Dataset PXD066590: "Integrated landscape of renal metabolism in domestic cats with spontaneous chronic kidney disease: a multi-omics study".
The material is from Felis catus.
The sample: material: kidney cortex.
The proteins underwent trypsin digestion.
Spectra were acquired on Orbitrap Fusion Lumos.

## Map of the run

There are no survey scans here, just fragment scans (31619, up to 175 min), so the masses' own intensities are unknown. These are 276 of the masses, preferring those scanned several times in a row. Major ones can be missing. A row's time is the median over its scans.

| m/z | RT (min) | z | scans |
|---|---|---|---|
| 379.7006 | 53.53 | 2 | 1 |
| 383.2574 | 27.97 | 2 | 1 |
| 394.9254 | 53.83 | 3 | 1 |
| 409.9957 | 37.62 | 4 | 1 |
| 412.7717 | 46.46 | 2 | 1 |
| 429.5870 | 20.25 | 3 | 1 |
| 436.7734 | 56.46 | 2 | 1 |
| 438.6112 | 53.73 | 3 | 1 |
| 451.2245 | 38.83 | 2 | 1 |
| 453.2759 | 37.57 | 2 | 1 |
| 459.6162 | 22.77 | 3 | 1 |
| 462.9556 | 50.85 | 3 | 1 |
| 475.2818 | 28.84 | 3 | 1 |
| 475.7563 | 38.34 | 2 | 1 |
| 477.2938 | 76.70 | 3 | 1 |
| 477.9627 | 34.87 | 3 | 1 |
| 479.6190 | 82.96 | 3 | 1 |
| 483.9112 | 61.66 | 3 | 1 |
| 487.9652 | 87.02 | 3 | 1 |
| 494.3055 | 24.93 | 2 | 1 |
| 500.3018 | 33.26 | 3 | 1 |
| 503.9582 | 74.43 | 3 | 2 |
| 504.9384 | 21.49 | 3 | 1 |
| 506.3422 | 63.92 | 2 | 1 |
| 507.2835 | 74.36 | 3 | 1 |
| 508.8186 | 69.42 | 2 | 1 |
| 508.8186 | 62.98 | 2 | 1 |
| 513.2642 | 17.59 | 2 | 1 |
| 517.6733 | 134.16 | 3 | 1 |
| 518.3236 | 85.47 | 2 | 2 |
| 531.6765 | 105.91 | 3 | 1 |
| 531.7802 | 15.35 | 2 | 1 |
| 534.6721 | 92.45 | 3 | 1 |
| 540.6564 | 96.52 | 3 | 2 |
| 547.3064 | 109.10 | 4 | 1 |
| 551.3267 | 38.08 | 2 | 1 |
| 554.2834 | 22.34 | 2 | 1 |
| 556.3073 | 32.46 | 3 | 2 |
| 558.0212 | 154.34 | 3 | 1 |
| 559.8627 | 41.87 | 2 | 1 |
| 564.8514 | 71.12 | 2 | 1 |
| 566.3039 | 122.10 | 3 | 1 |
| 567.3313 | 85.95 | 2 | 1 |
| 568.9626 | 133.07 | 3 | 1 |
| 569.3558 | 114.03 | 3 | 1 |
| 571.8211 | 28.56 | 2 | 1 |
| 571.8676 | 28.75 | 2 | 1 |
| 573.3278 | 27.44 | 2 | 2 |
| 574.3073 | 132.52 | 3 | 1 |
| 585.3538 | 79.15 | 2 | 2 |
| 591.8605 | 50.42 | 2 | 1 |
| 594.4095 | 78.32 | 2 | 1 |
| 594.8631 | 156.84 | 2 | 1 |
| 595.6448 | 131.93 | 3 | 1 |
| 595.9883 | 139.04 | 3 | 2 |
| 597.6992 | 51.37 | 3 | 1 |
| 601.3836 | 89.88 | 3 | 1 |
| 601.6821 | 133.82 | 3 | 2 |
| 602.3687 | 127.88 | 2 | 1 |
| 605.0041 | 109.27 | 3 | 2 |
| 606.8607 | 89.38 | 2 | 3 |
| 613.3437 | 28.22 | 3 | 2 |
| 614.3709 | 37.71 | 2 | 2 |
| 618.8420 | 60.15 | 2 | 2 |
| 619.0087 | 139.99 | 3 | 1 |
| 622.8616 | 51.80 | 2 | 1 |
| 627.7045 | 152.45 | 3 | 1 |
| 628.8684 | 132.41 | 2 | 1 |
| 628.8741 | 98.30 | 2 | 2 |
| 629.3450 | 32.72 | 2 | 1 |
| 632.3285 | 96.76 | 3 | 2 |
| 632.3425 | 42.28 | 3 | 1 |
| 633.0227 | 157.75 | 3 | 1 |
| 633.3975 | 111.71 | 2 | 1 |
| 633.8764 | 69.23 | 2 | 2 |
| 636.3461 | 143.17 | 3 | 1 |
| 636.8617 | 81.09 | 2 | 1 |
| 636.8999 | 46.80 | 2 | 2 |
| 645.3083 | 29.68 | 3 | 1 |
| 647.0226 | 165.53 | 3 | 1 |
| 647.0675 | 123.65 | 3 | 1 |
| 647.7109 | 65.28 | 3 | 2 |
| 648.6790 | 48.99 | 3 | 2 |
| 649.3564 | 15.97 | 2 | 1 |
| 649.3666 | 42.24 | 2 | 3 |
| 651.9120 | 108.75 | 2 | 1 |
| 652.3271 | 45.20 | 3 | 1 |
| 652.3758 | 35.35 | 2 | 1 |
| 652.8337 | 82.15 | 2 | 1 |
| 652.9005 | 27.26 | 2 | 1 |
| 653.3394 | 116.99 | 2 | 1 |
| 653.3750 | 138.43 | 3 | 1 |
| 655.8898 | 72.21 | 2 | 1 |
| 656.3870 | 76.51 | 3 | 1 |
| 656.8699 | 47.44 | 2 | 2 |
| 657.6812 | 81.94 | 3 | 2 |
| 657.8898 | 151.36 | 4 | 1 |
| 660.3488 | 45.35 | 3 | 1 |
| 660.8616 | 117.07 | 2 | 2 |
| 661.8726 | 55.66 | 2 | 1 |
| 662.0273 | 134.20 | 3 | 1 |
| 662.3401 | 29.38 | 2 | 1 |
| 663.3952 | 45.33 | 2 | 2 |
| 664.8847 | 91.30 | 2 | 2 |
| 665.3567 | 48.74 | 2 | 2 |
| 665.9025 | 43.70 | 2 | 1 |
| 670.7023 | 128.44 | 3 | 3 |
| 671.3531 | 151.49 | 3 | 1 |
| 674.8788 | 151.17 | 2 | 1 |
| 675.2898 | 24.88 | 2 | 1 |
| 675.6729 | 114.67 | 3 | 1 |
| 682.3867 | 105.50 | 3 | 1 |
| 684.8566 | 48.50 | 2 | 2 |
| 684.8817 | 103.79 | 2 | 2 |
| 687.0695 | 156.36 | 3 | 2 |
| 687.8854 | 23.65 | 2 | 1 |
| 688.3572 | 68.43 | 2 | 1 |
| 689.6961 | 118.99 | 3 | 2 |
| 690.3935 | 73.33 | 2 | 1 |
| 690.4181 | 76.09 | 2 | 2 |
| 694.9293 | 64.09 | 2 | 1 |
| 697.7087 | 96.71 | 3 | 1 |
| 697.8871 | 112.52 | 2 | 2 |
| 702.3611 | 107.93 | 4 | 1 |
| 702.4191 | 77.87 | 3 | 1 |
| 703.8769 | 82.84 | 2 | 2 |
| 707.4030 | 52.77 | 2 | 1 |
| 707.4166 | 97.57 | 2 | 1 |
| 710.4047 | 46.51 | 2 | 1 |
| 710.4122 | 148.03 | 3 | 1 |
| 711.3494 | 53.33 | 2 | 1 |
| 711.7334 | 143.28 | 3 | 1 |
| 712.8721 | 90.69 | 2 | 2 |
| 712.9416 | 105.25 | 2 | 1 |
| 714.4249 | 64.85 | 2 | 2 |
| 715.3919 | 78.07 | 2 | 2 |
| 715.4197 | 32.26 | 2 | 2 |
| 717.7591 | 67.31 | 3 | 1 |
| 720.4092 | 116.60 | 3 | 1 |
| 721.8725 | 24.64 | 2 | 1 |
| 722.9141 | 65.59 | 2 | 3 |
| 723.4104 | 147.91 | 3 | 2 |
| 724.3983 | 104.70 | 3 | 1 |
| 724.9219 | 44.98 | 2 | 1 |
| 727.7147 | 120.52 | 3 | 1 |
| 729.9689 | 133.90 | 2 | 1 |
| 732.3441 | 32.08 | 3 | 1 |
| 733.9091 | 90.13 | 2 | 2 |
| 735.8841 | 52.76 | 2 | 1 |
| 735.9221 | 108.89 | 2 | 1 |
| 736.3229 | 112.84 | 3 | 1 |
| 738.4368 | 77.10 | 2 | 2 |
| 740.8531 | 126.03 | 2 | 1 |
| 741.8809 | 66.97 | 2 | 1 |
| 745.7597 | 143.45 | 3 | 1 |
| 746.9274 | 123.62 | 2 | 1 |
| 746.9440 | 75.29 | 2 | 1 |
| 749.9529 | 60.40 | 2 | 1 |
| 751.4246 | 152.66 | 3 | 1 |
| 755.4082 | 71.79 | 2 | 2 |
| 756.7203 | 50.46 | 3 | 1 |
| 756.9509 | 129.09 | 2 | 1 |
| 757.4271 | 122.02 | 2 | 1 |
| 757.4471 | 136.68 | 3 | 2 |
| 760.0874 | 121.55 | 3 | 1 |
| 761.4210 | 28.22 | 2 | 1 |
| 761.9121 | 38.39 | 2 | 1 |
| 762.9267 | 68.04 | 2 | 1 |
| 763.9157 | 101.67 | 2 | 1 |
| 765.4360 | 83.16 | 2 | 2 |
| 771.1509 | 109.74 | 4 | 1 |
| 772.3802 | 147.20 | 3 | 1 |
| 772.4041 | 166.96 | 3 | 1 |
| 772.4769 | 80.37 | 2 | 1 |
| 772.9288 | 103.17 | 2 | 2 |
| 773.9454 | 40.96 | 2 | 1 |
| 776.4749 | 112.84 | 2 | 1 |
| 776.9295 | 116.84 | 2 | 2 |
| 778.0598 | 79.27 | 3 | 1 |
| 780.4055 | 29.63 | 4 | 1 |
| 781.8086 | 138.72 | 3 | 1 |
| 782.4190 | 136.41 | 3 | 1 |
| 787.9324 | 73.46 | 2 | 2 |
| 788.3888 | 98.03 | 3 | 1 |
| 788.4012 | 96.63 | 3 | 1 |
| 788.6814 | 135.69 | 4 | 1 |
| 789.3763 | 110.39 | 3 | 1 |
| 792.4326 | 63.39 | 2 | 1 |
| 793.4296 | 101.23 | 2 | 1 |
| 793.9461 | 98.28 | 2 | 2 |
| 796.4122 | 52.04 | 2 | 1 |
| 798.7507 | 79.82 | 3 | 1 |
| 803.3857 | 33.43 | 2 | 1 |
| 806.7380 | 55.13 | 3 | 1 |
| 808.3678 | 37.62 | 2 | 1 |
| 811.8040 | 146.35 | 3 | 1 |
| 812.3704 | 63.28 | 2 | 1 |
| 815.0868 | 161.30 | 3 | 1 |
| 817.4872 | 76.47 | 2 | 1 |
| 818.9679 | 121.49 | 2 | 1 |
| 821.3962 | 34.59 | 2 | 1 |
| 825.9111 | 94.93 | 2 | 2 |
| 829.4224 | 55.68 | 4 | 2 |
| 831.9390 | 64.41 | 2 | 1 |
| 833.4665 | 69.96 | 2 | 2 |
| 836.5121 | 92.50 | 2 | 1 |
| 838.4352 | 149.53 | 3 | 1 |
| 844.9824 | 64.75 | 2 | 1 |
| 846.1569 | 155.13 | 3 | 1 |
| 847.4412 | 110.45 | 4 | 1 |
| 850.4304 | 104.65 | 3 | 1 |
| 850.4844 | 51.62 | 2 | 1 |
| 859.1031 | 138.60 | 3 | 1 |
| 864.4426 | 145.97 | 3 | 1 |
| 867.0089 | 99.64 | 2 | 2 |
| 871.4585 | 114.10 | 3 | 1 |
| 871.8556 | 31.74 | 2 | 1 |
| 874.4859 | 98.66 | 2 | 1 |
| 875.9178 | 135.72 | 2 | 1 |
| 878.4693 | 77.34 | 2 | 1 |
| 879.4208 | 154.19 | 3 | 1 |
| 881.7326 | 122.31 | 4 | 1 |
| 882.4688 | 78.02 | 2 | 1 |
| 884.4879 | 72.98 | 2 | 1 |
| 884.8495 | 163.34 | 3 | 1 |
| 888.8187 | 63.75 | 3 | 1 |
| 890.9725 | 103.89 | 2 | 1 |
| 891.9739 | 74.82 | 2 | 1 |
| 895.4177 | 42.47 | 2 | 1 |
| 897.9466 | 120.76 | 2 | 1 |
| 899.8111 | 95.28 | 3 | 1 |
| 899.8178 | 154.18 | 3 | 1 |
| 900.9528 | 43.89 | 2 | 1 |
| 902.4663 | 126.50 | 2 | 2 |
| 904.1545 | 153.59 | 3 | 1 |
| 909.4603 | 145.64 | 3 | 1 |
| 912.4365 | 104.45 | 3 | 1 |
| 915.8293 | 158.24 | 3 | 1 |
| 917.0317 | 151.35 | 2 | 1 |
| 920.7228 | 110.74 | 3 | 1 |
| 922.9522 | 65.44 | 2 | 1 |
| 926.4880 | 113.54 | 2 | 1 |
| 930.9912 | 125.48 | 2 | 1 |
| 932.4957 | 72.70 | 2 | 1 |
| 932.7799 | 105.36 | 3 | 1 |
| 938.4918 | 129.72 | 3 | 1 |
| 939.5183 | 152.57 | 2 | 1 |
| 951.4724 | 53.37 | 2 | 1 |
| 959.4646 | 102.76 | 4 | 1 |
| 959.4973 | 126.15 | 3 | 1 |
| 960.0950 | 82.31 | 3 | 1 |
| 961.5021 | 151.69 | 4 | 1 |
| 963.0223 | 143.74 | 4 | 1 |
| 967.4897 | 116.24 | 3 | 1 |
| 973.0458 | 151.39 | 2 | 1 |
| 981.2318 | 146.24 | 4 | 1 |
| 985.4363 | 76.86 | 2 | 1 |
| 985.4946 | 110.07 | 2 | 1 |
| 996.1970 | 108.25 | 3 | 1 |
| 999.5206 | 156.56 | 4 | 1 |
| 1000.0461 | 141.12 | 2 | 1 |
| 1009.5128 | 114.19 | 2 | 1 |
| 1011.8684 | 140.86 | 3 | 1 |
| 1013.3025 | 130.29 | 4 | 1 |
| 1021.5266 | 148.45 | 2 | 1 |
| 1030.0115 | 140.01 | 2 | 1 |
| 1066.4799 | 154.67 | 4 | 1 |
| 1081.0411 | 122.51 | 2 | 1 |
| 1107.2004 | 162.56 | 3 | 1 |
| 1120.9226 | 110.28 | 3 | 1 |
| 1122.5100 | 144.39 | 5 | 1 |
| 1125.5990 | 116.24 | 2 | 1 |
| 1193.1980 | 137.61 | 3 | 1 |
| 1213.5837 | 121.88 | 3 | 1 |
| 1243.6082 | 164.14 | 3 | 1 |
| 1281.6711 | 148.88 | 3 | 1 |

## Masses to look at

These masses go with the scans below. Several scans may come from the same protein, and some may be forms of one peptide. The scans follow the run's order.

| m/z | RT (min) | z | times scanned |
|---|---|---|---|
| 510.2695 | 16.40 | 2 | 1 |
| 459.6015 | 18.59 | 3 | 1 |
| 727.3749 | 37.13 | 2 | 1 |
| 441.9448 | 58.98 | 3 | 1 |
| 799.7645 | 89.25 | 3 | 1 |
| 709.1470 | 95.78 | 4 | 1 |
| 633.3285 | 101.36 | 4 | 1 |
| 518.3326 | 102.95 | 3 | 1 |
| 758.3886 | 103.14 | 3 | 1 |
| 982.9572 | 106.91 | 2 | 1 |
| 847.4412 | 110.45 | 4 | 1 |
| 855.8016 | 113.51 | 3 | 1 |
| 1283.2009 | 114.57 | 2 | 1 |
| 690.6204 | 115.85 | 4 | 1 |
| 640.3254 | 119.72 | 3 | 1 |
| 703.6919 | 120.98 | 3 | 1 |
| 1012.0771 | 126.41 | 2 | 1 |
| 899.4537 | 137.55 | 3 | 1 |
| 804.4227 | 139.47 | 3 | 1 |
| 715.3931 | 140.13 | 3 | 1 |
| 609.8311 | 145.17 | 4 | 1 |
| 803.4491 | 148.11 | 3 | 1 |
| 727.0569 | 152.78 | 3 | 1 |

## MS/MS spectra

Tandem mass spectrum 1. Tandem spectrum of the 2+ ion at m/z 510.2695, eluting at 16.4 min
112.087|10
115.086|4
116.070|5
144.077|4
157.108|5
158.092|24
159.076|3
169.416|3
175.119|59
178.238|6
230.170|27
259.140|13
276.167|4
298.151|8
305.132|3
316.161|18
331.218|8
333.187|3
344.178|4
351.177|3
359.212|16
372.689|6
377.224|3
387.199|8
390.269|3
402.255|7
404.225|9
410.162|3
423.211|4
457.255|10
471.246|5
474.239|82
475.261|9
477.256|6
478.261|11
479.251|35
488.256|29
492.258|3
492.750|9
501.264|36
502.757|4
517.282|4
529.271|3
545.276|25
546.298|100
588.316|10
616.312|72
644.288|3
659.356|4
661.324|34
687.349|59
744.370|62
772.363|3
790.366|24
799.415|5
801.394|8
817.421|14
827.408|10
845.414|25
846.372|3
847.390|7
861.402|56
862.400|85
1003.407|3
ID: [+229.1629]-EDAAAGTR
P(correct): 99%
Peak identities: [(175.119, "y1+"), (276.167, "y2+"), (333.187, "y3+"), (404.225, "y4+"), (475.261, "y5+"), (546.298, "y6+"), (661.324, "y7+"), (359.212, "b1+"), (474.239, "b2+"), (545.276, "b3+"), (616.312, "b4+"), (687.349, "b5+"), (744.370, "b6+"), (845.414, "b7+"), (157.108, "y1-H2O+"), (158.092, "y1-NH3+"), (259.140, "y2-NH3+"), (316.161, "y3-NH3+"), (387.199, "y4-NH3+"), (457.255, "y5-H2O+"), (529.271, "y6-NH3+"), (827.408, "b7-H2O+"), (331.218, "a1+"), (517.282, "a3+"), (588.316, "a4+"), (659.356, "a5+"), (817.421, "a7+"), (501.264, "prec-H2O++"), (159.076, "internal-GT"), (112.087, "R-NH3 immonium"), (230.170, "cleaved tag")]

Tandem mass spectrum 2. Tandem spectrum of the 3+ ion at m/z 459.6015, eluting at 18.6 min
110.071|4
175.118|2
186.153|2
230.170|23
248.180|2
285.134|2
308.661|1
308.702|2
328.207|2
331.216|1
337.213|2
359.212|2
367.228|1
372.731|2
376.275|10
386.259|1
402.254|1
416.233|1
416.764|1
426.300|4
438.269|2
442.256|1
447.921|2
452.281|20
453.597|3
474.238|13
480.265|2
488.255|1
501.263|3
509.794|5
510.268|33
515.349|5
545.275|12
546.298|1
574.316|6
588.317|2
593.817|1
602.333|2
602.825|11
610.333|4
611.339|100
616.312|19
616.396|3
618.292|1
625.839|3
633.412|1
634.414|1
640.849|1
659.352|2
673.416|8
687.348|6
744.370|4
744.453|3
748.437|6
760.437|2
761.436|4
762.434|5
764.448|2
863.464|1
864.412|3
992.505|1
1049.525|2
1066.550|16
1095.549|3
Compared with scan 1, the neutral mass is about 357.26 Da heavier. Recurring here: that scan's b1+, b2+, b3+, b4+, b5+ and b6+.
ID: [+229.1629]-EDAAAGTRK[+229.1629]
P(correct): 99%
Peak identities: [(376.275, "y1+"), (416.764, "y6++"), (452.281, "y7++"), (509.794, "y8++"), (359.212, "b1+"), (474.238, "b2+"), (545.275, "b3+"), (616.312, "b4+"), (687.348, "b5+"), (744.370, "b6+"), (501.263, "b8++"), (515.349, "y2-NH3+"), (616.396, "y3-NH3+"), (308.702, "y3-NH3++"), (673.416, "y4-NH3+"), (337.213, "y4-NH3++"), (744.453, "y5-NH3+"), (372.731, "y5-NH3++"), (331.216, "a1+"), (588.317, "a4+"), (659.352, "a5+"), (453.597, "prec-H2O+++"), (230.170, "cleaved tag")]

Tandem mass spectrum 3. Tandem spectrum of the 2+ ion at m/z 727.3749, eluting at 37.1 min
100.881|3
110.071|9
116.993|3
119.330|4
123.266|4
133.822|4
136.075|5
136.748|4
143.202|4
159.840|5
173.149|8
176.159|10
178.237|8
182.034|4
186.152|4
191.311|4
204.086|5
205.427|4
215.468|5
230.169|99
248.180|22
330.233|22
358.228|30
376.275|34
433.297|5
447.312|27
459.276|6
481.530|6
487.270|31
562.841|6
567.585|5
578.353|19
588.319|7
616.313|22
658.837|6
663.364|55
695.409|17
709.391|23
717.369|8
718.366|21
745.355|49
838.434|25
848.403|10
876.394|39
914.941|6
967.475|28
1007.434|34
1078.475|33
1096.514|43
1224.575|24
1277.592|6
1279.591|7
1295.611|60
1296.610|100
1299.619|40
ID: [+229.1629]-QEEEMMAK[+229.1629]
P(correct): 99%
Peak identities: [(376.275, "y1+"), (447.312, "y2+"), (578.353, "y3+"), (709.391, "y4+"), (838.434, "y5+"), (967.475, "y6+"), (1096.514, "y7+"), (358.228, "b1+"), (487.270, "b2+"), (616.313, "b3+"), (745.355, "b4+"), (876.394, "b5+"), (1007.434, "b6+"), (1078.475, "b7+"), (330.233, "a1+"), (459.276, "a2+"), (588.319, "a3+"), (848.403, "a5+"), (718.366, "prec-H2O++"), (230.169, "cleaved tag")]

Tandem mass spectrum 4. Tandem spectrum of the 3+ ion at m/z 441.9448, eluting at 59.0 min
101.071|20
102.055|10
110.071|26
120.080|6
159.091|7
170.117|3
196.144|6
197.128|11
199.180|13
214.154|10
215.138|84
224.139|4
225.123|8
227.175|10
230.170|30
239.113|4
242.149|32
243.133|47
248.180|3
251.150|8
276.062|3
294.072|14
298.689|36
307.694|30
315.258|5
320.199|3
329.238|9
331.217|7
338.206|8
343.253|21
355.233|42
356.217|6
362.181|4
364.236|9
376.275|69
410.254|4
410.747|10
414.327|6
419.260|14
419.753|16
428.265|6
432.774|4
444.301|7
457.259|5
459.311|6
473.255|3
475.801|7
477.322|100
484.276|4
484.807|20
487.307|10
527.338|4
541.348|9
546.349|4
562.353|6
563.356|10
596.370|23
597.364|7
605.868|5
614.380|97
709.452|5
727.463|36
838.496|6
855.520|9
ID: LEILQIHTK[+229.1629]
P(correct): 99%
Peak identities: [(376.275, "y1+"), (477.322, "y2+"), (614.380, "y3+"), (307.694, "y3++"), (727.463, "y4+"), (364.236, "y4++"), (855.520, "y5+"), (428.265, "y5++"), (484.807, "y6++"), (541.348, "y7++"), (605.868, "y8++"), (243.133, "b2+"), (356.217, "b3+"), (597.364, "b5+"), (459.311, "y2-H2O+"), (596.370, "y3-H2O+"), (298.689, "y3-H2O++"), (709.452, "y4-H2O+"), (355.233, "y4-H2O++"), (838.496, "y5-NH3+"), (419.260, "y5-H2O++"), (419.753, "y5-NH3++"), (475.801, "y6-H2O++"), (225.123, "b2-H2O+"), (338.206, "b3-H2O+"), (215.138, "a2+"), (199.180, "internal-IL-CO"), (214.154, "internal-LQ-CO"), (227.175, "internal-IL"), (239.113, "internal-HT"), (242.149, "internal-LQ"), (251.150, "internal-IH"), (484.276, "internal-EILQ"), (101.071, "Q immonium"), (102.055, "E immonium"), (110.071, "H immonium"), (230.170, "cleaved tag")]

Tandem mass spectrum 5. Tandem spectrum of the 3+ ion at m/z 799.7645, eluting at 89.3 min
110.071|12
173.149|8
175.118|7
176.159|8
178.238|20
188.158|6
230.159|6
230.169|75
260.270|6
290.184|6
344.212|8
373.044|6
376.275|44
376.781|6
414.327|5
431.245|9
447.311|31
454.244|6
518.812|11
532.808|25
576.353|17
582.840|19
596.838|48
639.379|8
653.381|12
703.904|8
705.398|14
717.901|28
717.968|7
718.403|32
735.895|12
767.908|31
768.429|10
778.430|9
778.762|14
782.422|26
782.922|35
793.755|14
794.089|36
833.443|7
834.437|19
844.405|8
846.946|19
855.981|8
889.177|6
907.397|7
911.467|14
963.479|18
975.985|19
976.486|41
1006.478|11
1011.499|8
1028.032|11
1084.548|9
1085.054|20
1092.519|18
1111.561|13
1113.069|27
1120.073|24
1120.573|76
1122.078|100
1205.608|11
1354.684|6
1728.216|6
ID: [+229.1629]-NSFK[+229.1629]EQLEEEEEAK[+229.1629]
P(correct): 99%
Peak identities: [(376.275, "y1+"), (447.311, "y2+"), (576.353, "y3+"), (705.398, "y4+"), (834.437, "y5+"), (963.479, "y6+"), (1092.519, "y7+"), (1205.608, "y8+"), (344.212, "b1+"), (431.245, "b2+"), (532.808, "b5++"), (596.838, "b6++"), (653.381, "b7++"), (717.901, "b8++"), (782.422, "b9++"), (846.946, "b10++"), (911.467, "b11++"), (975.985, "b12++"), (1011.499, "b13++"), (793.755, "prec-H2O+++"), (794.089, "prec-NH3+++"), (230.169, "cleaved tag"), (718.403, "b8++ isotope"), (782.922, "b9++ isotope"), (976.486, "b12++ isotope")]

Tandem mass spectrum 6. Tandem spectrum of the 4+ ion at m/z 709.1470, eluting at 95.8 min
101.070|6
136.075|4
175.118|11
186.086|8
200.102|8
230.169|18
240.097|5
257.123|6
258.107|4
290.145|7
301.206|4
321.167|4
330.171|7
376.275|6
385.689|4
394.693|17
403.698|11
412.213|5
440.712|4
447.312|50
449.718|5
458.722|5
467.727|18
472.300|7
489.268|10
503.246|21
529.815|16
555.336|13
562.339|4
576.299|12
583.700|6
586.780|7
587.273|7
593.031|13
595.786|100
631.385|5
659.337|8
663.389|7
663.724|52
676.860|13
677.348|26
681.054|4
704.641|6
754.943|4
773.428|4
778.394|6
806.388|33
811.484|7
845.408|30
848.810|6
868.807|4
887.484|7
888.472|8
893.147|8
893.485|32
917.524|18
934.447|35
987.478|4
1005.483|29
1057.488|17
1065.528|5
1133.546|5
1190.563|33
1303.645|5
ID: [+229.1629]-ALGK[+229.1629]DDFTK[+229.1629]IPN[+0.9840]GVNGVEDR
P(correct): 80%
Peak identities: [(175.118, "y1+"), (290.145, "y2+"), (394.693, "y7++"), (845.408, "y8+"), (1057.488, "y10+"), (888.472, "y14++"), (301.206, "b1+"), (472.300, "b5++"), (529.815, "b6++"), (555.336, "b9+++"), (593.031, "b10+++"), (663.724, "b12+++"), (848.810, "b18+++"), (385.689, "y7-H2O++"), (704.641, "prec-H2O++++"), (230.169, "cleaved tag")]

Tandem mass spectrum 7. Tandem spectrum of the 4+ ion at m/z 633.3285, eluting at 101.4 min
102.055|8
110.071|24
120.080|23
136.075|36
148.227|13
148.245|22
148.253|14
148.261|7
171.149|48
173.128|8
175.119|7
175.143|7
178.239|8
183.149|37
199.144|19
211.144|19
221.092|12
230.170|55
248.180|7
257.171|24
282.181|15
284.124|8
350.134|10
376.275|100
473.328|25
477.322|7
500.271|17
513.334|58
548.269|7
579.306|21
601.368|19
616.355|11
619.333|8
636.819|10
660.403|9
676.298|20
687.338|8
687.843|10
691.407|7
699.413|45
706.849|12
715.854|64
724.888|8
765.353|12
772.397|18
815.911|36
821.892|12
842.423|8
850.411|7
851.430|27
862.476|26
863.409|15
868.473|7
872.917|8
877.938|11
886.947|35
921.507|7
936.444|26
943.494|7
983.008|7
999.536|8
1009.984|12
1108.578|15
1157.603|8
ID: VVYGEPIAASLGTDGTHYWHK[+229.1629]
P(correct): 99%
Peak identities: [(376.275, "y1+"), (513.334, "y2+"), (257.171, "y2++"), (699.413, "y3+"), (862.476, "y4+"), (999.536, "y5+"), (500.271, "y5++"), (579.306, "y7++"), (636.819, "y8++"), (687.338, "y9++"), (715.854, "y10++"), (772.397, "y11++"), (815.911, "y12++"), (851.430, "y13++"), (886.947, "y14++"), (943.494, "y15++"), (199.144, "b2+"), (548.269, "b5+"), (706.849, "y10-H2O++"), (842.423, "y13-H2O++"), (877.938, "y14-H2O++"), (983.008, "y16-H2O++"), (171.149, "a2+"), (183.149, "internal-PI-CO"), (211.144, "internal-PI"), (221.092, "internal-YG"), (282.181, "internal-PIA"), (284.124, "internal-GEP"), (350.134, "internal-YGE"), (102.055, "E immonium"), (110.071, "H immonium"), (136.075, "Y immonium"), (230.170, "cleaved tag"), (687.843, "y9++ isotope")]

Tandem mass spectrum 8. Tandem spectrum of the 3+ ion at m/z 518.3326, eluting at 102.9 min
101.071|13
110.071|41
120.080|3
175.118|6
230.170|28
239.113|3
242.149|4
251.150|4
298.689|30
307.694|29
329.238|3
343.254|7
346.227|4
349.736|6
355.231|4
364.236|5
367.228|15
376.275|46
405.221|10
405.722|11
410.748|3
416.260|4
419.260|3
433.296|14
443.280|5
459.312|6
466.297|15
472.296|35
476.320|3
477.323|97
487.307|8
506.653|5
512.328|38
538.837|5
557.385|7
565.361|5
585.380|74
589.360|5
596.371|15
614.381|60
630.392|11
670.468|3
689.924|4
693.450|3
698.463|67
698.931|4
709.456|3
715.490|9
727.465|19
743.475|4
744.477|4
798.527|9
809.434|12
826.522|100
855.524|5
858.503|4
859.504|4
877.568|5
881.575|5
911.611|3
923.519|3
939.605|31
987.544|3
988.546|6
Against scan 4, the neutral mass is about 229.16 Da heavier. Recurring here: that scan's y1+, y2+, y3+, y3++, y4+, y4++ and y5+. Shifted by that mass: that scan's b2+ to 472.296, b3+ to 585.380, b5+ to 826.522.
ID: [+229.1629]-LEILQIHTK[+229.1629]
P(correct): 99%
Peak identities: [(376.275, "y1+"), (477.323, "y2+"), (614.381, "y3+"), (307.694, "y3++"), (727.465, "y4+"), (364.236, "y4++"), (855.524, "y5+"), (343.254, "b1+"), (472.296, "b2+"), (585.380, "b3+"), (698.463, "b4+"), (826.522, "b5+"), (939.605, "b6+"), (538.837, "b7++"), (589.360, "b8++"), (459.312, "y2-H2O+"), (596.371, "y3-H2O+"), (298.689, "y3-H2O++"), (709.456, "y4-H2O+"), (355.231, "y4-H2O++"), (419.260, "y5-H2O++"), (557.385, "a3+"), (670.468, "a4+"), (798.527, "a5+"), (911.611, "a6+"), (512.328, "prec-H2O+++"), (239.113, "internal-HT"), (242.149, "internal-LQ"), (251.150, "internal-IH"), (101.071, "Q immonium"), (110.071, "H immonium"), (230.170, "cleaved tag")]

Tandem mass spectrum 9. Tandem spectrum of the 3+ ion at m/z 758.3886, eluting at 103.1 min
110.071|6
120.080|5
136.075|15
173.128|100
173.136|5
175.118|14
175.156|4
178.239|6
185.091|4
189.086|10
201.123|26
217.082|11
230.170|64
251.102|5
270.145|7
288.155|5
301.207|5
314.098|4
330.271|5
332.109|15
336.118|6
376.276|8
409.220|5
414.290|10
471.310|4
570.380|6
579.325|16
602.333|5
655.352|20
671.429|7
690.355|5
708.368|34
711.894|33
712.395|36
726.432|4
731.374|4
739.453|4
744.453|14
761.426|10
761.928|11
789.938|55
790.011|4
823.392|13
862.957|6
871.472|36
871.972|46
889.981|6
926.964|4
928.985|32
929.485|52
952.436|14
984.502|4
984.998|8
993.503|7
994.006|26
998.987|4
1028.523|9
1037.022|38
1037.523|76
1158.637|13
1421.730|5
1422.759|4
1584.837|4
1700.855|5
ID: SLSEDYGVLK[+229.1629]EDEGIAYR
P(correct): 99%
Peak identities: [(175.118, "y1+"), (409.220, "y3+"), (579.325, "y5+"), (708.368, "y6+"), (823.392, "y7+"), (952.436, "y8+"), (655.352, "y9++"), (711.894, "y10++"), (761.426, "y11++"), (789.938, "y12++"), (871.472, "y13++"), (928.985, "y14++"), (993.503, "y15++"), (1037.022, "y16++"), (201.123, "b2+"), (288.155, "b3+"), (690.355, "y6-H2O+"), (862.957, "y13-NH3++"), (984.502, "y15-H2O++"), (984.998, "y15-NH3++"), (270.145, "b3-H2O+"), (173.128, "a2+"), (189.086, "internal-SE-CO"), (217.082, "internal-SE"), (314.098, "internal-SED-H2O"), (332.109, "internal-SED"), (336.118, "internal-DYG"), (602.333, "internal-K[+229.1629]ED"), (731.374, "internal-K[+229.1629]EDE"), (136.075, "Y immonium"), (230.170, "cleaved tag"), (712.395, "y10++ isotope"), (761.928, "y11++ isotope"), (871.972, "y13++ isotope"), (929.485, "y14++ isotope"), (1037.523, "y16++ isotope")]

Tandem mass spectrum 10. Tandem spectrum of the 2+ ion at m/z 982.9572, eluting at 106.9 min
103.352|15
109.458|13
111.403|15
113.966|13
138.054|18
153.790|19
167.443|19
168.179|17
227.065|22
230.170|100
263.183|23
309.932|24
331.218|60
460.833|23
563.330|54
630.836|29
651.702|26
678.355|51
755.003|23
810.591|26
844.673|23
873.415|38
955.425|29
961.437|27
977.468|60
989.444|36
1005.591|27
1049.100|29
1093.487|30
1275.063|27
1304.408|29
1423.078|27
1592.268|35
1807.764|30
ID: [+229.1629]-TYTYDDSPDDFQLR
P(correct): 90%
Peak identities: [(563.330, "y4+"), (678.355, "y5+"), (977.468, "y8+"), (331.218, "b1+"), (873.415, "b5+"), (230.170, "cleaved tag")]

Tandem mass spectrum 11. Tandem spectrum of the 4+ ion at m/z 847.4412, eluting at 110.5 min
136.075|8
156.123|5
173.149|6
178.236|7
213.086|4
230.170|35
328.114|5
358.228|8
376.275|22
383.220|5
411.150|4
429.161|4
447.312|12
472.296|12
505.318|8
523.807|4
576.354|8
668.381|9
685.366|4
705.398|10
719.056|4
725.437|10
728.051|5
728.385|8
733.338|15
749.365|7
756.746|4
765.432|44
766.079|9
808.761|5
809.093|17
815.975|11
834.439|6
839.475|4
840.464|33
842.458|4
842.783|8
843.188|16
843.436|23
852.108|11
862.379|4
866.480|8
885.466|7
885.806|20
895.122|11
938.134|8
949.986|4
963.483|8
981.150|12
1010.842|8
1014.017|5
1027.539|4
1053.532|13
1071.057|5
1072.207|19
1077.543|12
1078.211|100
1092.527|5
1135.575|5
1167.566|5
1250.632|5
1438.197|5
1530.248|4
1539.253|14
Against scan 5, the neutral mass is about 989.46 Da heavier. The peaks in common include that scan's y1+, y2+, y3+, y4+, y5+, y6+ and y7+. Moved by the same mass, divided by the ion's charge: scan 5's b5++ to 1027.539 (b11++ here).
ID: [+229.1629]-QMEDEK[+229.1629]NSFK[+229.1629]EQLEEEEEAK[+229.1629]
P(correct): 99%
Peak identities: [(376.275, "y1+"), (447.312, "y2+"), (576.354, "y3+"), (705.398, "y4+"), (834.439, "y5+"), (963.483, "y6+"), (1092.527, "y7+"), (842.458, "y15+++"), (885.466, "y16+++"), (358.228, "b1+"), (733.338, "b4+"), (862.379, "b5+"), (1027.539, "b11++"), (685.366, "b11+++"), (728.051, "b12+++"), (808.761, "b14+++"), (843.188, "prec-NH3++++"), (230.170, "cleaved tag"), (728.385, "b12+++ isotope"), (843.436, "prec-NH3++++ isotope"), (885.806, "y16+++ isotope")]
Another precursor seems to contribute: [+229.1629]-IEPGVDPDDTYNETPYEK[+229.1629], charge 3, m/z 847.42; its peaks: b2+ 472.296, y2+ 505.318, y3+ 668.381, b5+ 725.437, y4+ 765.432, b6+ 840.464, y5+ 866.480, b9+ 1167.566

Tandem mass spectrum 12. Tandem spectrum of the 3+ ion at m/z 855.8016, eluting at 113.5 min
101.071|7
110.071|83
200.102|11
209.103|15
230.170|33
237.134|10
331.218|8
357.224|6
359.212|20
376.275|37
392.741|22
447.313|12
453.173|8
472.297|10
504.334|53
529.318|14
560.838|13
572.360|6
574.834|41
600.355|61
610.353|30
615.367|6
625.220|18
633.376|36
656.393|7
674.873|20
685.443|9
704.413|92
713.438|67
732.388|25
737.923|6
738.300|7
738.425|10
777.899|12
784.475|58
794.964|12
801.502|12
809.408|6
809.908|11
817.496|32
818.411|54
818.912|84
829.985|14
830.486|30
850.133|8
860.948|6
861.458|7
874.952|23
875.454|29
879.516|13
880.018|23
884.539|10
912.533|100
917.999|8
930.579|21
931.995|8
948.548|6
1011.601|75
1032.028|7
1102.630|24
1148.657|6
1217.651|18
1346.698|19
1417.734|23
ID: [+229.1629]-EIGAIAQVHAEN[+0.9840]GDLIAEGAK[+229.1629]
P(correct): 99%
Peak identities: [(376.275, "y1+"), (447.313, "y2+"), (504.334, "y3+"), (633.376, "y4+"), (704.413, "y5+"), (817.496, "y6+"), (930.579, "y7+"), (1102.630, "y9+"), (1217.651, "y10+"), (1346.698, "y11+"), (1417.734, "y12+"), (777.899, "y13++"), (359.212, "b1+"), (472.297, "b2+"), (529.318, "b3+"), (600.355, "b4+"), (713.438, "b5+"), (784.475, "b6+"), (912.533, "b7+"), (1011.601, "b8+"), (1148.657, "b9+"), (574.834, "b9++"), (610.353, "b10++"), (674.873, "b11++"), (732.388, "b12++"), (818.411, "b14++"), (874.952, "b15++"), (615.367, "y4-H2O+"), (809.408, "b14-H2O++"), (331.218, "a1+"), (572.360, "a4+"), (685.443, "a5+"), (884.539, "a7+"), (850.133, "prec-NH3+++"), (200.102, "internal-AQ"), (209.103, "internal-HA"), (237.134, "internal-VH"), (453.173, "internal-HAEN[+0.9840]"), (101.071, "Q immonium"), (110.071, "H immonium"), (230.170, "cleaved tag"), (809.908, "b14-H2O++ isotope"), (818.912, "b14++ isotope"), (875.454, "b15++ isotope")]

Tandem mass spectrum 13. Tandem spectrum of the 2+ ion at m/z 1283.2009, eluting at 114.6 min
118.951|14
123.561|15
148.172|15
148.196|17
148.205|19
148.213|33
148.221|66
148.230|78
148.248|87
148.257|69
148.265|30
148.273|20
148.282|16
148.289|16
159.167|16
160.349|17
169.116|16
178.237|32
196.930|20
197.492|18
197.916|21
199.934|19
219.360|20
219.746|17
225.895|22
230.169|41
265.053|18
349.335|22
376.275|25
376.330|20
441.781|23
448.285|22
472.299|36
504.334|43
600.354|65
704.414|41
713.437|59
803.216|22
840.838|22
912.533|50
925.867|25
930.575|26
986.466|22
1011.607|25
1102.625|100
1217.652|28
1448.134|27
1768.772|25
The same neutral mass as scan 12, in a different charge state. Shared peaks include scan 12's b7+, b8+, y1+, y3+, y5+, y7+, y9+ and y10+.
ID: [+229.1629]-EIGAIAQVHAEN[+0.9840]GDLIAEGAK[+229.1629]
P(correct): 90%
Peak identities: [(376.275, "y1+"), (504.334, "y3+"), (704.414, "y5+"), (930.575, "y7+"), (1102.625, "y9+"), (1217.652, "y10+"), (472.299, "b2+"), (600.354, "b4+"), (713.437, "b5+"), (912.533, "b7+"), (1011.607, "b8+"), (230.169, "cleaved tag")]

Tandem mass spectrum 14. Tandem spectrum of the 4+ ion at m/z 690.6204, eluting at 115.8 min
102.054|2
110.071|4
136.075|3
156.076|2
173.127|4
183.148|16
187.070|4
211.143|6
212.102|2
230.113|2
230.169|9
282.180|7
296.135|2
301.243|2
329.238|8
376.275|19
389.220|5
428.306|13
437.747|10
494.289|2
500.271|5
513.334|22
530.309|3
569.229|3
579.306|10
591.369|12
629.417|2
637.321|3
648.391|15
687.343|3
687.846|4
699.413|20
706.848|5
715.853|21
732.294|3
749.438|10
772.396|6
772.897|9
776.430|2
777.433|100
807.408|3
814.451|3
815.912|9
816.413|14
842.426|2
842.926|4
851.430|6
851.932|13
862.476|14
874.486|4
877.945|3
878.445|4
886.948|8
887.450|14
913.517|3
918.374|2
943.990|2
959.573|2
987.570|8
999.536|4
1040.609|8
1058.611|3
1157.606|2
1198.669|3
Against scan 7, the neutral mass is about 229.17 Da heavier. Recurring here: scan 7's y5++, y7++, y9++, y10++, y11++, y12++, y13++ and y14++. Moved by the same mass: scan 7's b2+ to 428.306, b5+ to 777.433.
ID: [+229.1629]-VVYGEPIAASLGTDGTHYWHK[+229.1629]
P(correct): 99%
Peak identities: [(376.275, "y1+"), (513.334, "y2+"), (699.413, "y3+"), (862.476, "y4+"), (999.536, "y5+"), (500.271, "y5++"), (1157.606, "y7+"), (579.306, "y7++"), (687.343, "y9++"), (715.853, "y10++"), (772.396, "y11++"), (815.912, "y12++"), (851.430, "y13++"), (886.948, "y14++"), (329.238, "b1+"), (428.306, "b2+"), (591.369, "b3+"), (648.391, "b4+"), (777.433, "b5+"), (874.486, "b6+"), (987.570, "b7+"), (1058.611, "b8+"), (706.848, "y10-H2O++"), (842.426, "y13-H2O++"), (877.945, "y14-H2O++"), (1198.669, "b10-H2O+"), (301.243, "a1+"), (749.438, "a5+"), (959.573, "a7+"), (183.148, "internal-PI-CO"), (187.070, "internal-GE"), (211.143, "internal-PI"), (212.102, "internal-AAS-H2O"), (230.113, "internal-AAS"), (282.180, "internal-PIA"), (296.135, "internal-GTH"), (102.054, "E immonium"), (110.071, "H immonium"), (136.075, "Y immonium"), (230.169, "cleaved tag"), (687.846, "y9++ isotope"), (772.897, "y11++ isotope"), (816.413, "y12++ isotope"), (878.445, "y14-H2O++ isotope"), (887.450, "y14++ isotope")]

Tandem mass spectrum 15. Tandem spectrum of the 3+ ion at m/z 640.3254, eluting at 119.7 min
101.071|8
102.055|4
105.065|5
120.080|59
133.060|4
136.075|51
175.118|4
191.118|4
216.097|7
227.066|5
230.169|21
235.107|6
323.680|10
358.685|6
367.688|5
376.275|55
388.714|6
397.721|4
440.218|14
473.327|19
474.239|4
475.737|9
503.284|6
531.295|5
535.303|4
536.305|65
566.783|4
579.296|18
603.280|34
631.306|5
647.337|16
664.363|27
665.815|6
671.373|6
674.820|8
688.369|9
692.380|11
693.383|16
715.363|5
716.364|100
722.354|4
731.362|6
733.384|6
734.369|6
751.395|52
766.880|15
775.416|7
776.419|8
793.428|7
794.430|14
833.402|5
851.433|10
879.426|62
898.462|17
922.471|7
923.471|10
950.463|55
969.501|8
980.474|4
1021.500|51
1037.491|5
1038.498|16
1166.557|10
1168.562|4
ID: [+229.1629]-DEELYAAFSQC[+57.0215]K[+229.1629]
P(correct): 99%
Peak identities: [(376.275, "y1+"), (536.305, "y2+"), (664.363, "y3+"), (751.395, "y4+"), (898.462, "y5+"), (969.501, "y6+"), (474.239, "b2+"), (603.280, "b3+"), (716.364, "b4+"), (879.426, "b5+"), (950.463, "b6+"), (1021.500, "b7+"), (1168.562, "b8+"), (647.337, "y3-NH3+"), (733.384, "y4-H2O+"), (734.369, "y4-NH3+"), (367.688, "y4-NH3++"), (688.369, "a4+"), (851.433, "a5+"), (922.471, "a6+"), (216.097, "internal-SQ"), (235.107, "internal-YA"), (101.071, "Q immonium"), (102.055, "E immonium"), (120.080, "F immonium"), (136.075, "Y immonium"), (230.169, "cleaved tag")]

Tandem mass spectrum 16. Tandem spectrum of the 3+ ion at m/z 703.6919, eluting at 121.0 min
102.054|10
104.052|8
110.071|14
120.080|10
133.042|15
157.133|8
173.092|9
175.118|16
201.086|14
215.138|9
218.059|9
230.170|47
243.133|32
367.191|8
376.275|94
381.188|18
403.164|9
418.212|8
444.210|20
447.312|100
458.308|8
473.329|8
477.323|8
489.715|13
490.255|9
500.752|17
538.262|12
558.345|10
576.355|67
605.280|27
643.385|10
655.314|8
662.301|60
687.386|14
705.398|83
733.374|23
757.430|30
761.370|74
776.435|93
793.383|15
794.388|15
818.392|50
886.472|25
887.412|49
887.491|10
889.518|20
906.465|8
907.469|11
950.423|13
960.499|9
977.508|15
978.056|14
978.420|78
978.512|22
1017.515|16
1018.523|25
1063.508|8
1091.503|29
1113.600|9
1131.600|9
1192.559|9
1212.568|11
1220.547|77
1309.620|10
ID: [+229.1629]-MEDGVGC[+57.0215]LEIAEEAK[+229.1629]
P(correct): 99%
Peak identities: [(376.275, "y1+"), (447.312, "y2+"), (576.355, "y3+"), (705.398, "y4+"), (776.435, "y5+"), (889.518, "y6+"), (490.255, "b2+"), (605.280, "b3+"), (662.301, "b4+"), (761.370, "b5+"), (818.392, "b6+"), (978.420, "b7+"), (1091.503, "b8+"), (1220.547, "b9+"), (558.345, "y3-H2O+"), (687.386, "y4-H2O+"), (733.374, "a5+"), (950.423, "a7+"), (1063.508, "a8+"), (1192.559, "a9+"), (173.092, "internal-AE-CO"), (201.086, "internal-AE"), (215.138, "internal-LE-CO"), (218.059, "internal-GC[+57.0215]"), (243.133, "internal-LE"), (403.164, "internal-C[+57.0215]LE"), (102.054, "E immonium"), (104.052, "M immonium"), (133.042, "C(cam) immonium"), (230.170, "cleaved tag")]

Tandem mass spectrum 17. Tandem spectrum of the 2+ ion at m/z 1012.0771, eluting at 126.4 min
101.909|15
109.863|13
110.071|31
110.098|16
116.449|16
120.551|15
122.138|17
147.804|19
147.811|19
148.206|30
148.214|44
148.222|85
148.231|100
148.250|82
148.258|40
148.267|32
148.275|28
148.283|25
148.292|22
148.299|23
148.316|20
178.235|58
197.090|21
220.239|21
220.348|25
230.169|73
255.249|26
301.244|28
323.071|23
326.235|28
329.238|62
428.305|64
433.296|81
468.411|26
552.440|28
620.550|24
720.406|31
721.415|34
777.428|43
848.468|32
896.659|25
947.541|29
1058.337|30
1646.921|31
ID: [+229.1629]-VVYEAGVLSVTAGDGK[+229.1629]
P(correct): 90%
Peak identities: [(433.296, "y2+"), (777.428, "y6+"), (329.238, "b1+"), (428.305, "b2+"), (720.406, "b4+"), (848.468, "b6+"), (947.541, "b7+"), (301.244, "a1+"), (230.169, "cleaved tag")]

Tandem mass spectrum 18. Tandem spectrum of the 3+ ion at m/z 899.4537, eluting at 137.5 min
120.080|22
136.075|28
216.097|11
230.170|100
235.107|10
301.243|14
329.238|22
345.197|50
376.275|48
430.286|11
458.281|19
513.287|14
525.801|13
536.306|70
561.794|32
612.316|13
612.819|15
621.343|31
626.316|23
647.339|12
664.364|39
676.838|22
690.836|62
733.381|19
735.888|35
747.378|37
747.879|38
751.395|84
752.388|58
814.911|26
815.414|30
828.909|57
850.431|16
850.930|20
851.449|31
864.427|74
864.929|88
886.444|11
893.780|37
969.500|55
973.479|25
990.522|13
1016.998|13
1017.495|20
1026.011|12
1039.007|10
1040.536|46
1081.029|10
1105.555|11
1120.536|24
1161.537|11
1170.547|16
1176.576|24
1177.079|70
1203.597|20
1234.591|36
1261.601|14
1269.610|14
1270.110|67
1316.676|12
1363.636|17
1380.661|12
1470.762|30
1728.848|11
Compared with scan 15, the neutral mass is about 777.38 Da heavier. The peaks in common include that scan's y1+, y2+, y3+, y4+ and y6+. Shifted by that mass: that scan's b3+ to 1380.661 (b9+ here).
ID: [+229.1629]-DLYMVRDEELYAAFSQC[+57.0215]K[+229.1629]
P(correct): 99%
Peak identities: [(376.275, "y1+"), (536.306, "y2+"), (664.364, "y3+"), (751.395, "y4+"), (969.500, "y6+"), (1040.536, "y7+"), (1203.597, "y8+"), (1316.676, "y9+"), (1176.576, "y17++"), (345.197, "b1+"), (458.281, "b2+"), (621.343, "b3+"), (752.388, "b4+"), (851.449, "b5+"), (561.794, "b7++"), (626.316, "b8++"), (1380.661, "b9+"), (690.836, "b9++"), (747.378, "b10++"), (828.909, "b11++"), (864.427, "b12++"), (973.479, "b14++"), (1016.998, "b15++"), (1081.029, "b16++"), (647.339, "y3-NH3+"), (733.381, "y4-H2O+"), (990.522, "b6-NH3+"), (1105.555, "b7-NH3+"), (1234.591, "b8-NH3+"), (1363.636, "b9-NH3+"), (430.286, "a2+"), (893.780, "prec-NH3+++"), (216.097, "internal-SQ"), (235.107, "internal-YA"), (120.080, "F immonium"), (136.075, "Y immonium"), (230.170, "cleaved tag"), (747.879, "b10++ isotope"), (864.929, "b12++ isotope"), (1017.495, "b15++ isotope")]

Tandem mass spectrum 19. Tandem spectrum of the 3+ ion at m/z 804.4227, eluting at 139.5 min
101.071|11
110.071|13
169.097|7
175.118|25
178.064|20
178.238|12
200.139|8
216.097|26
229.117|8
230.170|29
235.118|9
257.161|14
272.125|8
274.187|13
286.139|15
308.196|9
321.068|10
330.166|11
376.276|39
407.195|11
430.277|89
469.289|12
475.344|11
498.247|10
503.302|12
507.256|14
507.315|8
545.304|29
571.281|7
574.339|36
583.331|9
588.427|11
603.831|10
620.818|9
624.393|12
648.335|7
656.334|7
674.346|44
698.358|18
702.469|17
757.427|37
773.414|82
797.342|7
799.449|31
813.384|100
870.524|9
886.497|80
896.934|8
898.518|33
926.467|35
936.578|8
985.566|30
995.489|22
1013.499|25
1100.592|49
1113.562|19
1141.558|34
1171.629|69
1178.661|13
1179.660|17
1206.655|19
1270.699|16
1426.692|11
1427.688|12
ID: GGRVVNDDLSQVADVLVEDGVVR
P(correct): 99%
Peak identities: [(175.118, "y1+"), (274.187, "y2+"), (430.277, "y4+"), (545.304, "y5+"), (674.346, "y6+"), (773.414, "y7+"), (886.497, "y8+"), (985.566, "y9+"), (1100.592, "y10+"), (1171.629, "y11+"), (1270.699, "y12+"), (469.289, "b5+"), (583.331, "b6+"), (698.358, "b7+"), (813.384, "b8+"), (407.195, "b8++"), (926.467, "b9+"), (1013.499, "b10+"), (507.256, "b10++"), (1141.558, "b11+"), (571.281, "b11++"), (620.818, "b12++"), (656.334, "b13++"), (1426.692, "b14+"), (257.161, "y2-NH3+"), (995.489, "b10-H2O+"), (498.247, "b10-H2O++"), (1113.562, "a11+"), (216.097, "internal-SQ"), (229.117, "internal-DL"), (272.125, "internal-DGV"), (286.139, "internal-VAD"), (101.071, "Q immonium"), (1427.688, "b14+ isotope")]

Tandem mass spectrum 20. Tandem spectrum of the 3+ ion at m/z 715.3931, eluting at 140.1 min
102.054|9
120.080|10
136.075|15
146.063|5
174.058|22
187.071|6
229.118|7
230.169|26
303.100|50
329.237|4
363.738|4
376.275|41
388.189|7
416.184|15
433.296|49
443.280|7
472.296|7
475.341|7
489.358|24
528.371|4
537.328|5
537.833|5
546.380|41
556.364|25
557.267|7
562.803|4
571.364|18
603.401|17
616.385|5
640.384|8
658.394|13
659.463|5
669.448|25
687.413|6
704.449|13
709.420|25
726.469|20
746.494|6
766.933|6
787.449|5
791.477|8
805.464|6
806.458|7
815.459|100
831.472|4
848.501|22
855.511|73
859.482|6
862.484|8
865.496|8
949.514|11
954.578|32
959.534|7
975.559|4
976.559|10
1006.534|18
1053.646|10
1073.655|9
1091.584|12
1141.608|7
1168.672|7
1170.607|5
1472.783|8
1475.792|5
ID: [+42.0106]-MELVPDTSRPPLQYVK[+229.1629]
P(correct): 95%
Peak identities: [(376.275, "y1+"), (475.341, "y2+"), (1073.655, "y7+"), (537.328, "y7++"), (709.420, "y10++"), (766.933, "y11++"), (815.459, "y12++"), (174.058, "b1+"), (303.100, "b2+"), (416.184, "b3+"), (806.458, "y12-H2O++"), (146.063, "a1+"), (388.189, "a3+"), (557.267, "internal-PDTSR"), (102.054, "E immonium"), (136.075, "Y immonium"), (230.169, "cleaved tag"), (537.833, "y7++ isotope")]
Another precursor seems to contribute: [+229.1629]-VNIIGEVVDQGSTNLK[+229.1629], charge 3, m/z 715.42; its peaks: b2+ 443.280, y2+ 489.358, b3+ 556.364, y3+ 603.401, b4+ 669.448, y4+ 704.449, b5+ 726.469, y5+ 791.477, y6+ 848.501, b6+ 855.511, b7+ 954.578, y7+ 976.559, b8+ 1053.646, y8+ 1091.584, b9+ 1168.672, y12+ 1475.792

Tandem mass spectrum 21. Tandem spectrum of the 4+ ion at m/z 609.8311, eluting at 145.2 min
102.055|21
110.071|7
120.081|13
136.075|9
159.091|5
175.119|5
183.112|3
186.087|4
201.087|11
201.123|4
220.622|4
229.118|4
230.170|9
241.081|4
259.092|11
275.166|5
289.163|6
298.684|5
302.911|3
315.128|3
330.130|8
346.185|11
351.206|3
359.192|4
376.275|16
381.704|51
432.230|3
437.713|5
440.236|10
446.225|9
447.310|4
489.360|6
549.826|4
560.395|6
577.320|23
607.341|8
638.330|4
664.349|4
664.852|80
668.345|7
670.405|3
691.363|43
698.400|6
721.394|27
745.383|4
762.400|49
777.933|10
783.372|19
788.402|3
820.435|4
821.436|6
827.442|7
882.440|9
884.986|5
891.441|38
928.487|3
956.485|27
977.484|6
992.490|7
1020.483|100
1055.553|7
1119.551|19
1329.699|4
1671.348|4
ID: [+229.1629]-TRLQQELDDLLVDLDHQR
P(correct): 99%
Peak identities: [(175.119, "y1+"), (440.236, "y3+"), (220.622, "y3++"), (668.345, "y5+"), (783.372, "y6+"), (882.440, "y7+"), (549.826, "b7++"), (607.341, "b8++"), (664.852, "b9++"), (721.394, "b10++"), (777.933, "b11++"), (884.986, "b13++"), (102.055, "E immonium"), (110.071, "H immonium"), (230.170, "cleaved tag")]

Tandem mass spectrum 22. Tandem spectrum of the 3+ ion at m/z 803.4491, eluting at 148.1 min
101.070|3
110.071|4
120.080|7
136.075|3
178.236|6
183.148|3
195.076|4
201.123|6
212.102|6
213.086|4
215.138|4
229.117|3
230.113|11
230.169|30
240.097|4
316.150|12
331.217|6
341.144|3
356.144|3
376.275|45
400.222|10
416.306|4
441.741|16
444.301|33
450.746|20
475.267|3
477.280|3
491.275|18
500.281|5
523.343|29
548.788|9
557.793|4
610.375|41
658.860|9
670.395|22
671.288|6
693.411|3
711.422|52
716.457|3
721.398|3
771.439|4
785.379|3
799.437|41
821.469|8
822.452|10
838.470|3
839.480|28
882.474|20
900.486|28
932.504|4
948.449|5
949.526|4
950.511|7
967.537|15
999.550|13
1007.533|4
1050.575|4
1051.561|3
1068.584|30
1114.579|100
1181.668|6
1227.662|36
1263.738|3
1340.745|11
ID: [+229.1629]-TLPEETVDLITQQTSFK[+229.1629]
P(correct): 99%
Peak identities: [(376.275, "y1+"), (523.343, "y2+"), (610.375, "y3+"), (711.422, "y4+"), (839.480, "y5+"), (967.537, "y6+"), (1068.584, "y7+"), (1181.668, "y8+"), (331.217, "b1+"), (444.301, "b2+"), (670.395, "b4+"), (799.437, "b5+"), (900.486, "b6+"), (999.550, "b7+"), (1114.579, "b8+"), (1227.662, "b9+"), (1340.745, "b10+"), (693.411, "y4-H2O+"), (821.469, "y5-H2O+"), (822.452, "y5-NH3+"), (949.526, "y6-H2O+"), (950.511, "y6-NH3+"), (475.267, "y6-H2O++"), (1050.575, "y7-H2O+"), (1051.561, "y7-NH3+"), (882.474, "b6-H2O+"), (416.306, "a2+"), (771.439, "a5+"), (201.123, "internal-TV"), (212.102, "internal-TQ-H2O"), (215.138, "internal-IT"), (229.117, "internal-DL"), (230.113, "internal-TQ"), (316.150, "internal-TVD"), (356.144, "internal-PEE"), (671.288, "internal-PEETVD"), (101.070, "Q immonium"), (120.080, "F immonium"), (230.169, "cleaved tag")]

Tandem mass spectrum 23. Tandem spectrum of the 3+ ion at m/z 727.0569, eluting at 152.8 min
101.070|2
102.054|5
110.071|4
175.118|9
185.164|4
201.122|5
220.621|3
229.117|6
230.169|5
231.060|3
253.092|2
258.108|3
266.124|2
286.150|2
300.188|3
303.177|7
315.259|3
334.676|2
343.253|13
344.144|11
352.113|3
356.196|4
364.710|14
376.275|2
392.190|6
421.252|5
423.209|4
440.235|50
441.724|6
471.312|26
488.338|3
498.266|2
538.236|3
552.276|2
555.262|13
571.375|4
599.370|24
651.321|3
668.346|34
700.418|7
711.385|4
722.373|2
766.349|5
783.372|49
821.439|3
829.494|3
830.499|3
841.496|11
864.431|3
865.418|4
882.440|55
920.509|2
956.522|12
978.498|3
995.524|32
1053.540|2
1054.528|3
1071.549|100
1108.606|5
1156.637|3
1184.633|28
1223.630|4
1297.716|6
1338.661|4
Relative to scan 21, this peptide measures about 257.15 Da lighter. The peaks in common include that scan's y1+, y3+, y3++, y5+, y6+ and y7+.
ID: [+229.1629]-LQQELDDLLVDLDHQR
P(correct): 99%
Peak identities: [(175.118, "y1+"), (303.177, "y2+"), (440.235, "y3+"), (220.621, "y3++"), (555.262, "y4+"), (668.346, "y5+"), (334.676, "y5++"), (783.372, "y6+"), (392.190, "y6++"), (882.440, "y7+"), (441.724, "y7++"), (995.524, "y8+"), (498.266, "y8++"), (1108.606, "y9+"), (1223.630, "y10+"), (1338.661, "y11+"), (343.253, "b1+"), (471.312, "b2+"), (599.370, "b3+"), (841.496, "b5+"), (956.522, "b6+"), (1071.549, "b7+"), (1184.633, "b8+"), (1297.716, "b9+"), (286.150, "y2-NH3+"), (423.209, "y3-NH3+"), (538.236, "y4-NH3+"), (651.321, "y5-NH3+"), (766.349, "y6-NH3+"), (864.431, "y7-H2O+"), (865.418, "y7-NH3+"), (978.498, "y8-NH3+"), (711.385, "b4-NH3+"), (1053.540, "b7-H2O+"), (1054.528, "b7-NH3+"), (315.259, "a1+"), (571.375, "a3+"), (1156.637, "a8+"), (201.122, "internal-LD-CO"), (229.117, "internal-LD"), (231.060, "internal-DD"), (253.092, "internal-DH"), (258.108, "internal-QE"), (266.124, "internal-HQ"), (344.144, "internal-LDD"), (101.070, "Q immonium"), (102.054, "E immonium"), (110.071, "H immonium"), (230.169, "cleaved tag")]

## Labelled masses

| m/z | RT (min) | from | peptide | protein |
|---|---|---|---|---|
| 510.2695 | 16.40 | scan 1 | [+229.1629]-EDAAAGTR | DPYS |
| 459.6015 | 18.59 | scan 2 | [+229.1629]-EDAAAGTRK[+229.1629] | DPYS |
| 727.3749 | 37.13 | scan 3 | [+229.1629]-QEEEMMAK[+229.1629] | MYH9 |
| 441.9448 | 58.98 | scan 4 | LEILQIHTK[+229.1629] | VCP |
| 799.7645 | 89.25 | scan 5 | [+229.1629]-NSFK[+229.1629]EQLEEEEEAK[+229.1629] | MYH9 |
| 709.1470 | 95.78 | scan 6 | [+229.1629]-ALGK[+229.1629]DDFTK[+229.1629]IPN[+0.9840]GVNGVEDR (uncertain) | DPYS, if the peptide is right |
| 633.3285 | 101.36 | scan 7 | VVYGEPIAASLGTDGTHYWHK[+229.1629] | DPYS |
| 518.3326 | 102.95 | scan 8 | [+229.1629]-LEILQIHTK[+229.1629] | VCP |
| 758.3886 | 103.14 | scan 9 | SLSEDYGVLK[+229.1629]EDEGIAYR | PRDX2 |
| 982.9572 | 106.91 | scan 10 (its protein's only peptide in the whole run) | [+229.1629]-TYTYDDSPDDFQLR | GBA (rests on one peptide) |
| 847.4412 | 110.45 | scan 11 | [+229.1629]-QMEDEK[+229.1629]NSFK[+229.1629]EQLEEEEEAK[+229.1629] | MYH9 |
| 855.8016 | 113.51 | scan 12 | [+229.1629]-EIGAIAQVHAEN[+0.9840]GDLIAEGAK[+229.1629] | DPYS |
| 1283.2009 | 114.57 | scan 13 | [+229.1629]-EIGAIAQVHAEN[+0.9840]GDLIAEGAK[+229.1629] | DPYS |
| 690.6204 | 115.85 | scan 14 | [+229.1629]-VVYGEPIAASLGTDGTHYWHK[+229.1629] | DPYS |
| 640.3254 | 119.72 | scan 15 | [+229.1629]-DEELYAAFSQC[+57.0215]K[+229.1629] | DPYS |
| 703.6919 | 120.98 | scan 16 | [+229.1629]-MEDGVGC[+57.0215]LEIAEEAK[+229.1629] | MYH9 |
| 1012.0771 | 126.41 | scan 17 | [+229.1629]-VVYEAGVLSVTAGDGK[+229.1629] | DPYS |
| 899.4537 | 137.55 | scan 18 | [+229.1629]-DLYMVRDEELYAAFSQC[+57.0215]K[+229.1629] | DPYS |
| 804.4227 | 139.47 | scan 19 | GGRVVNDDLSQVADVLVEDGVVR | DPYS |
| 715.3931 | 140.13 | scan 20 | [+42.0106]-MELVPDTSRPPLQYVK[+229.1629] | Sulfotransferase (A0ABI7ZWZ8) |
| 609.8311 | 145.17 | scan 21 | [+229.1629]-TRLQQELDDLLVDLDHQR | MYH9 |
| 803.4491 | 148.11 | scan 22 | [+229.1629]-TLPEETVDLITQQTSFK[+229.1629] | Sulfotransferase (A0ABI7ZWZ8) |
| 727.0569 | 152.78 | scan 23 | [+229.1629]-LQQELDDLLVDLDHQR | MYH9 |

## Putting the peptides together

- Scans 1, 2, 7, 12, 13, 14, 15, 17, 18 and 19: 8 peptides of Dihydropyrimidinase (DPYS, I4DDA6). These scans cover residues 11-33, 166-204, 267-287, 446-461 and 507-515 of its 519 residues. Scan 6 may belong here too.
- Scans 3, 5, 11, 16, 21 and 23: 6 peptides of Myosin-9 (MYH9, A0ABI7YXZ1). These scans cover residues 864-871, 1354-1373, 1394-1408 and 1437-1454 of its 1981 residues.
- Scans 20 and 22: 2 peptides of Sulfotransferase (LOC101088902, A0ABI7ZWZ8). These scans cover residues 1-16 and 214-230 of its 295 residues.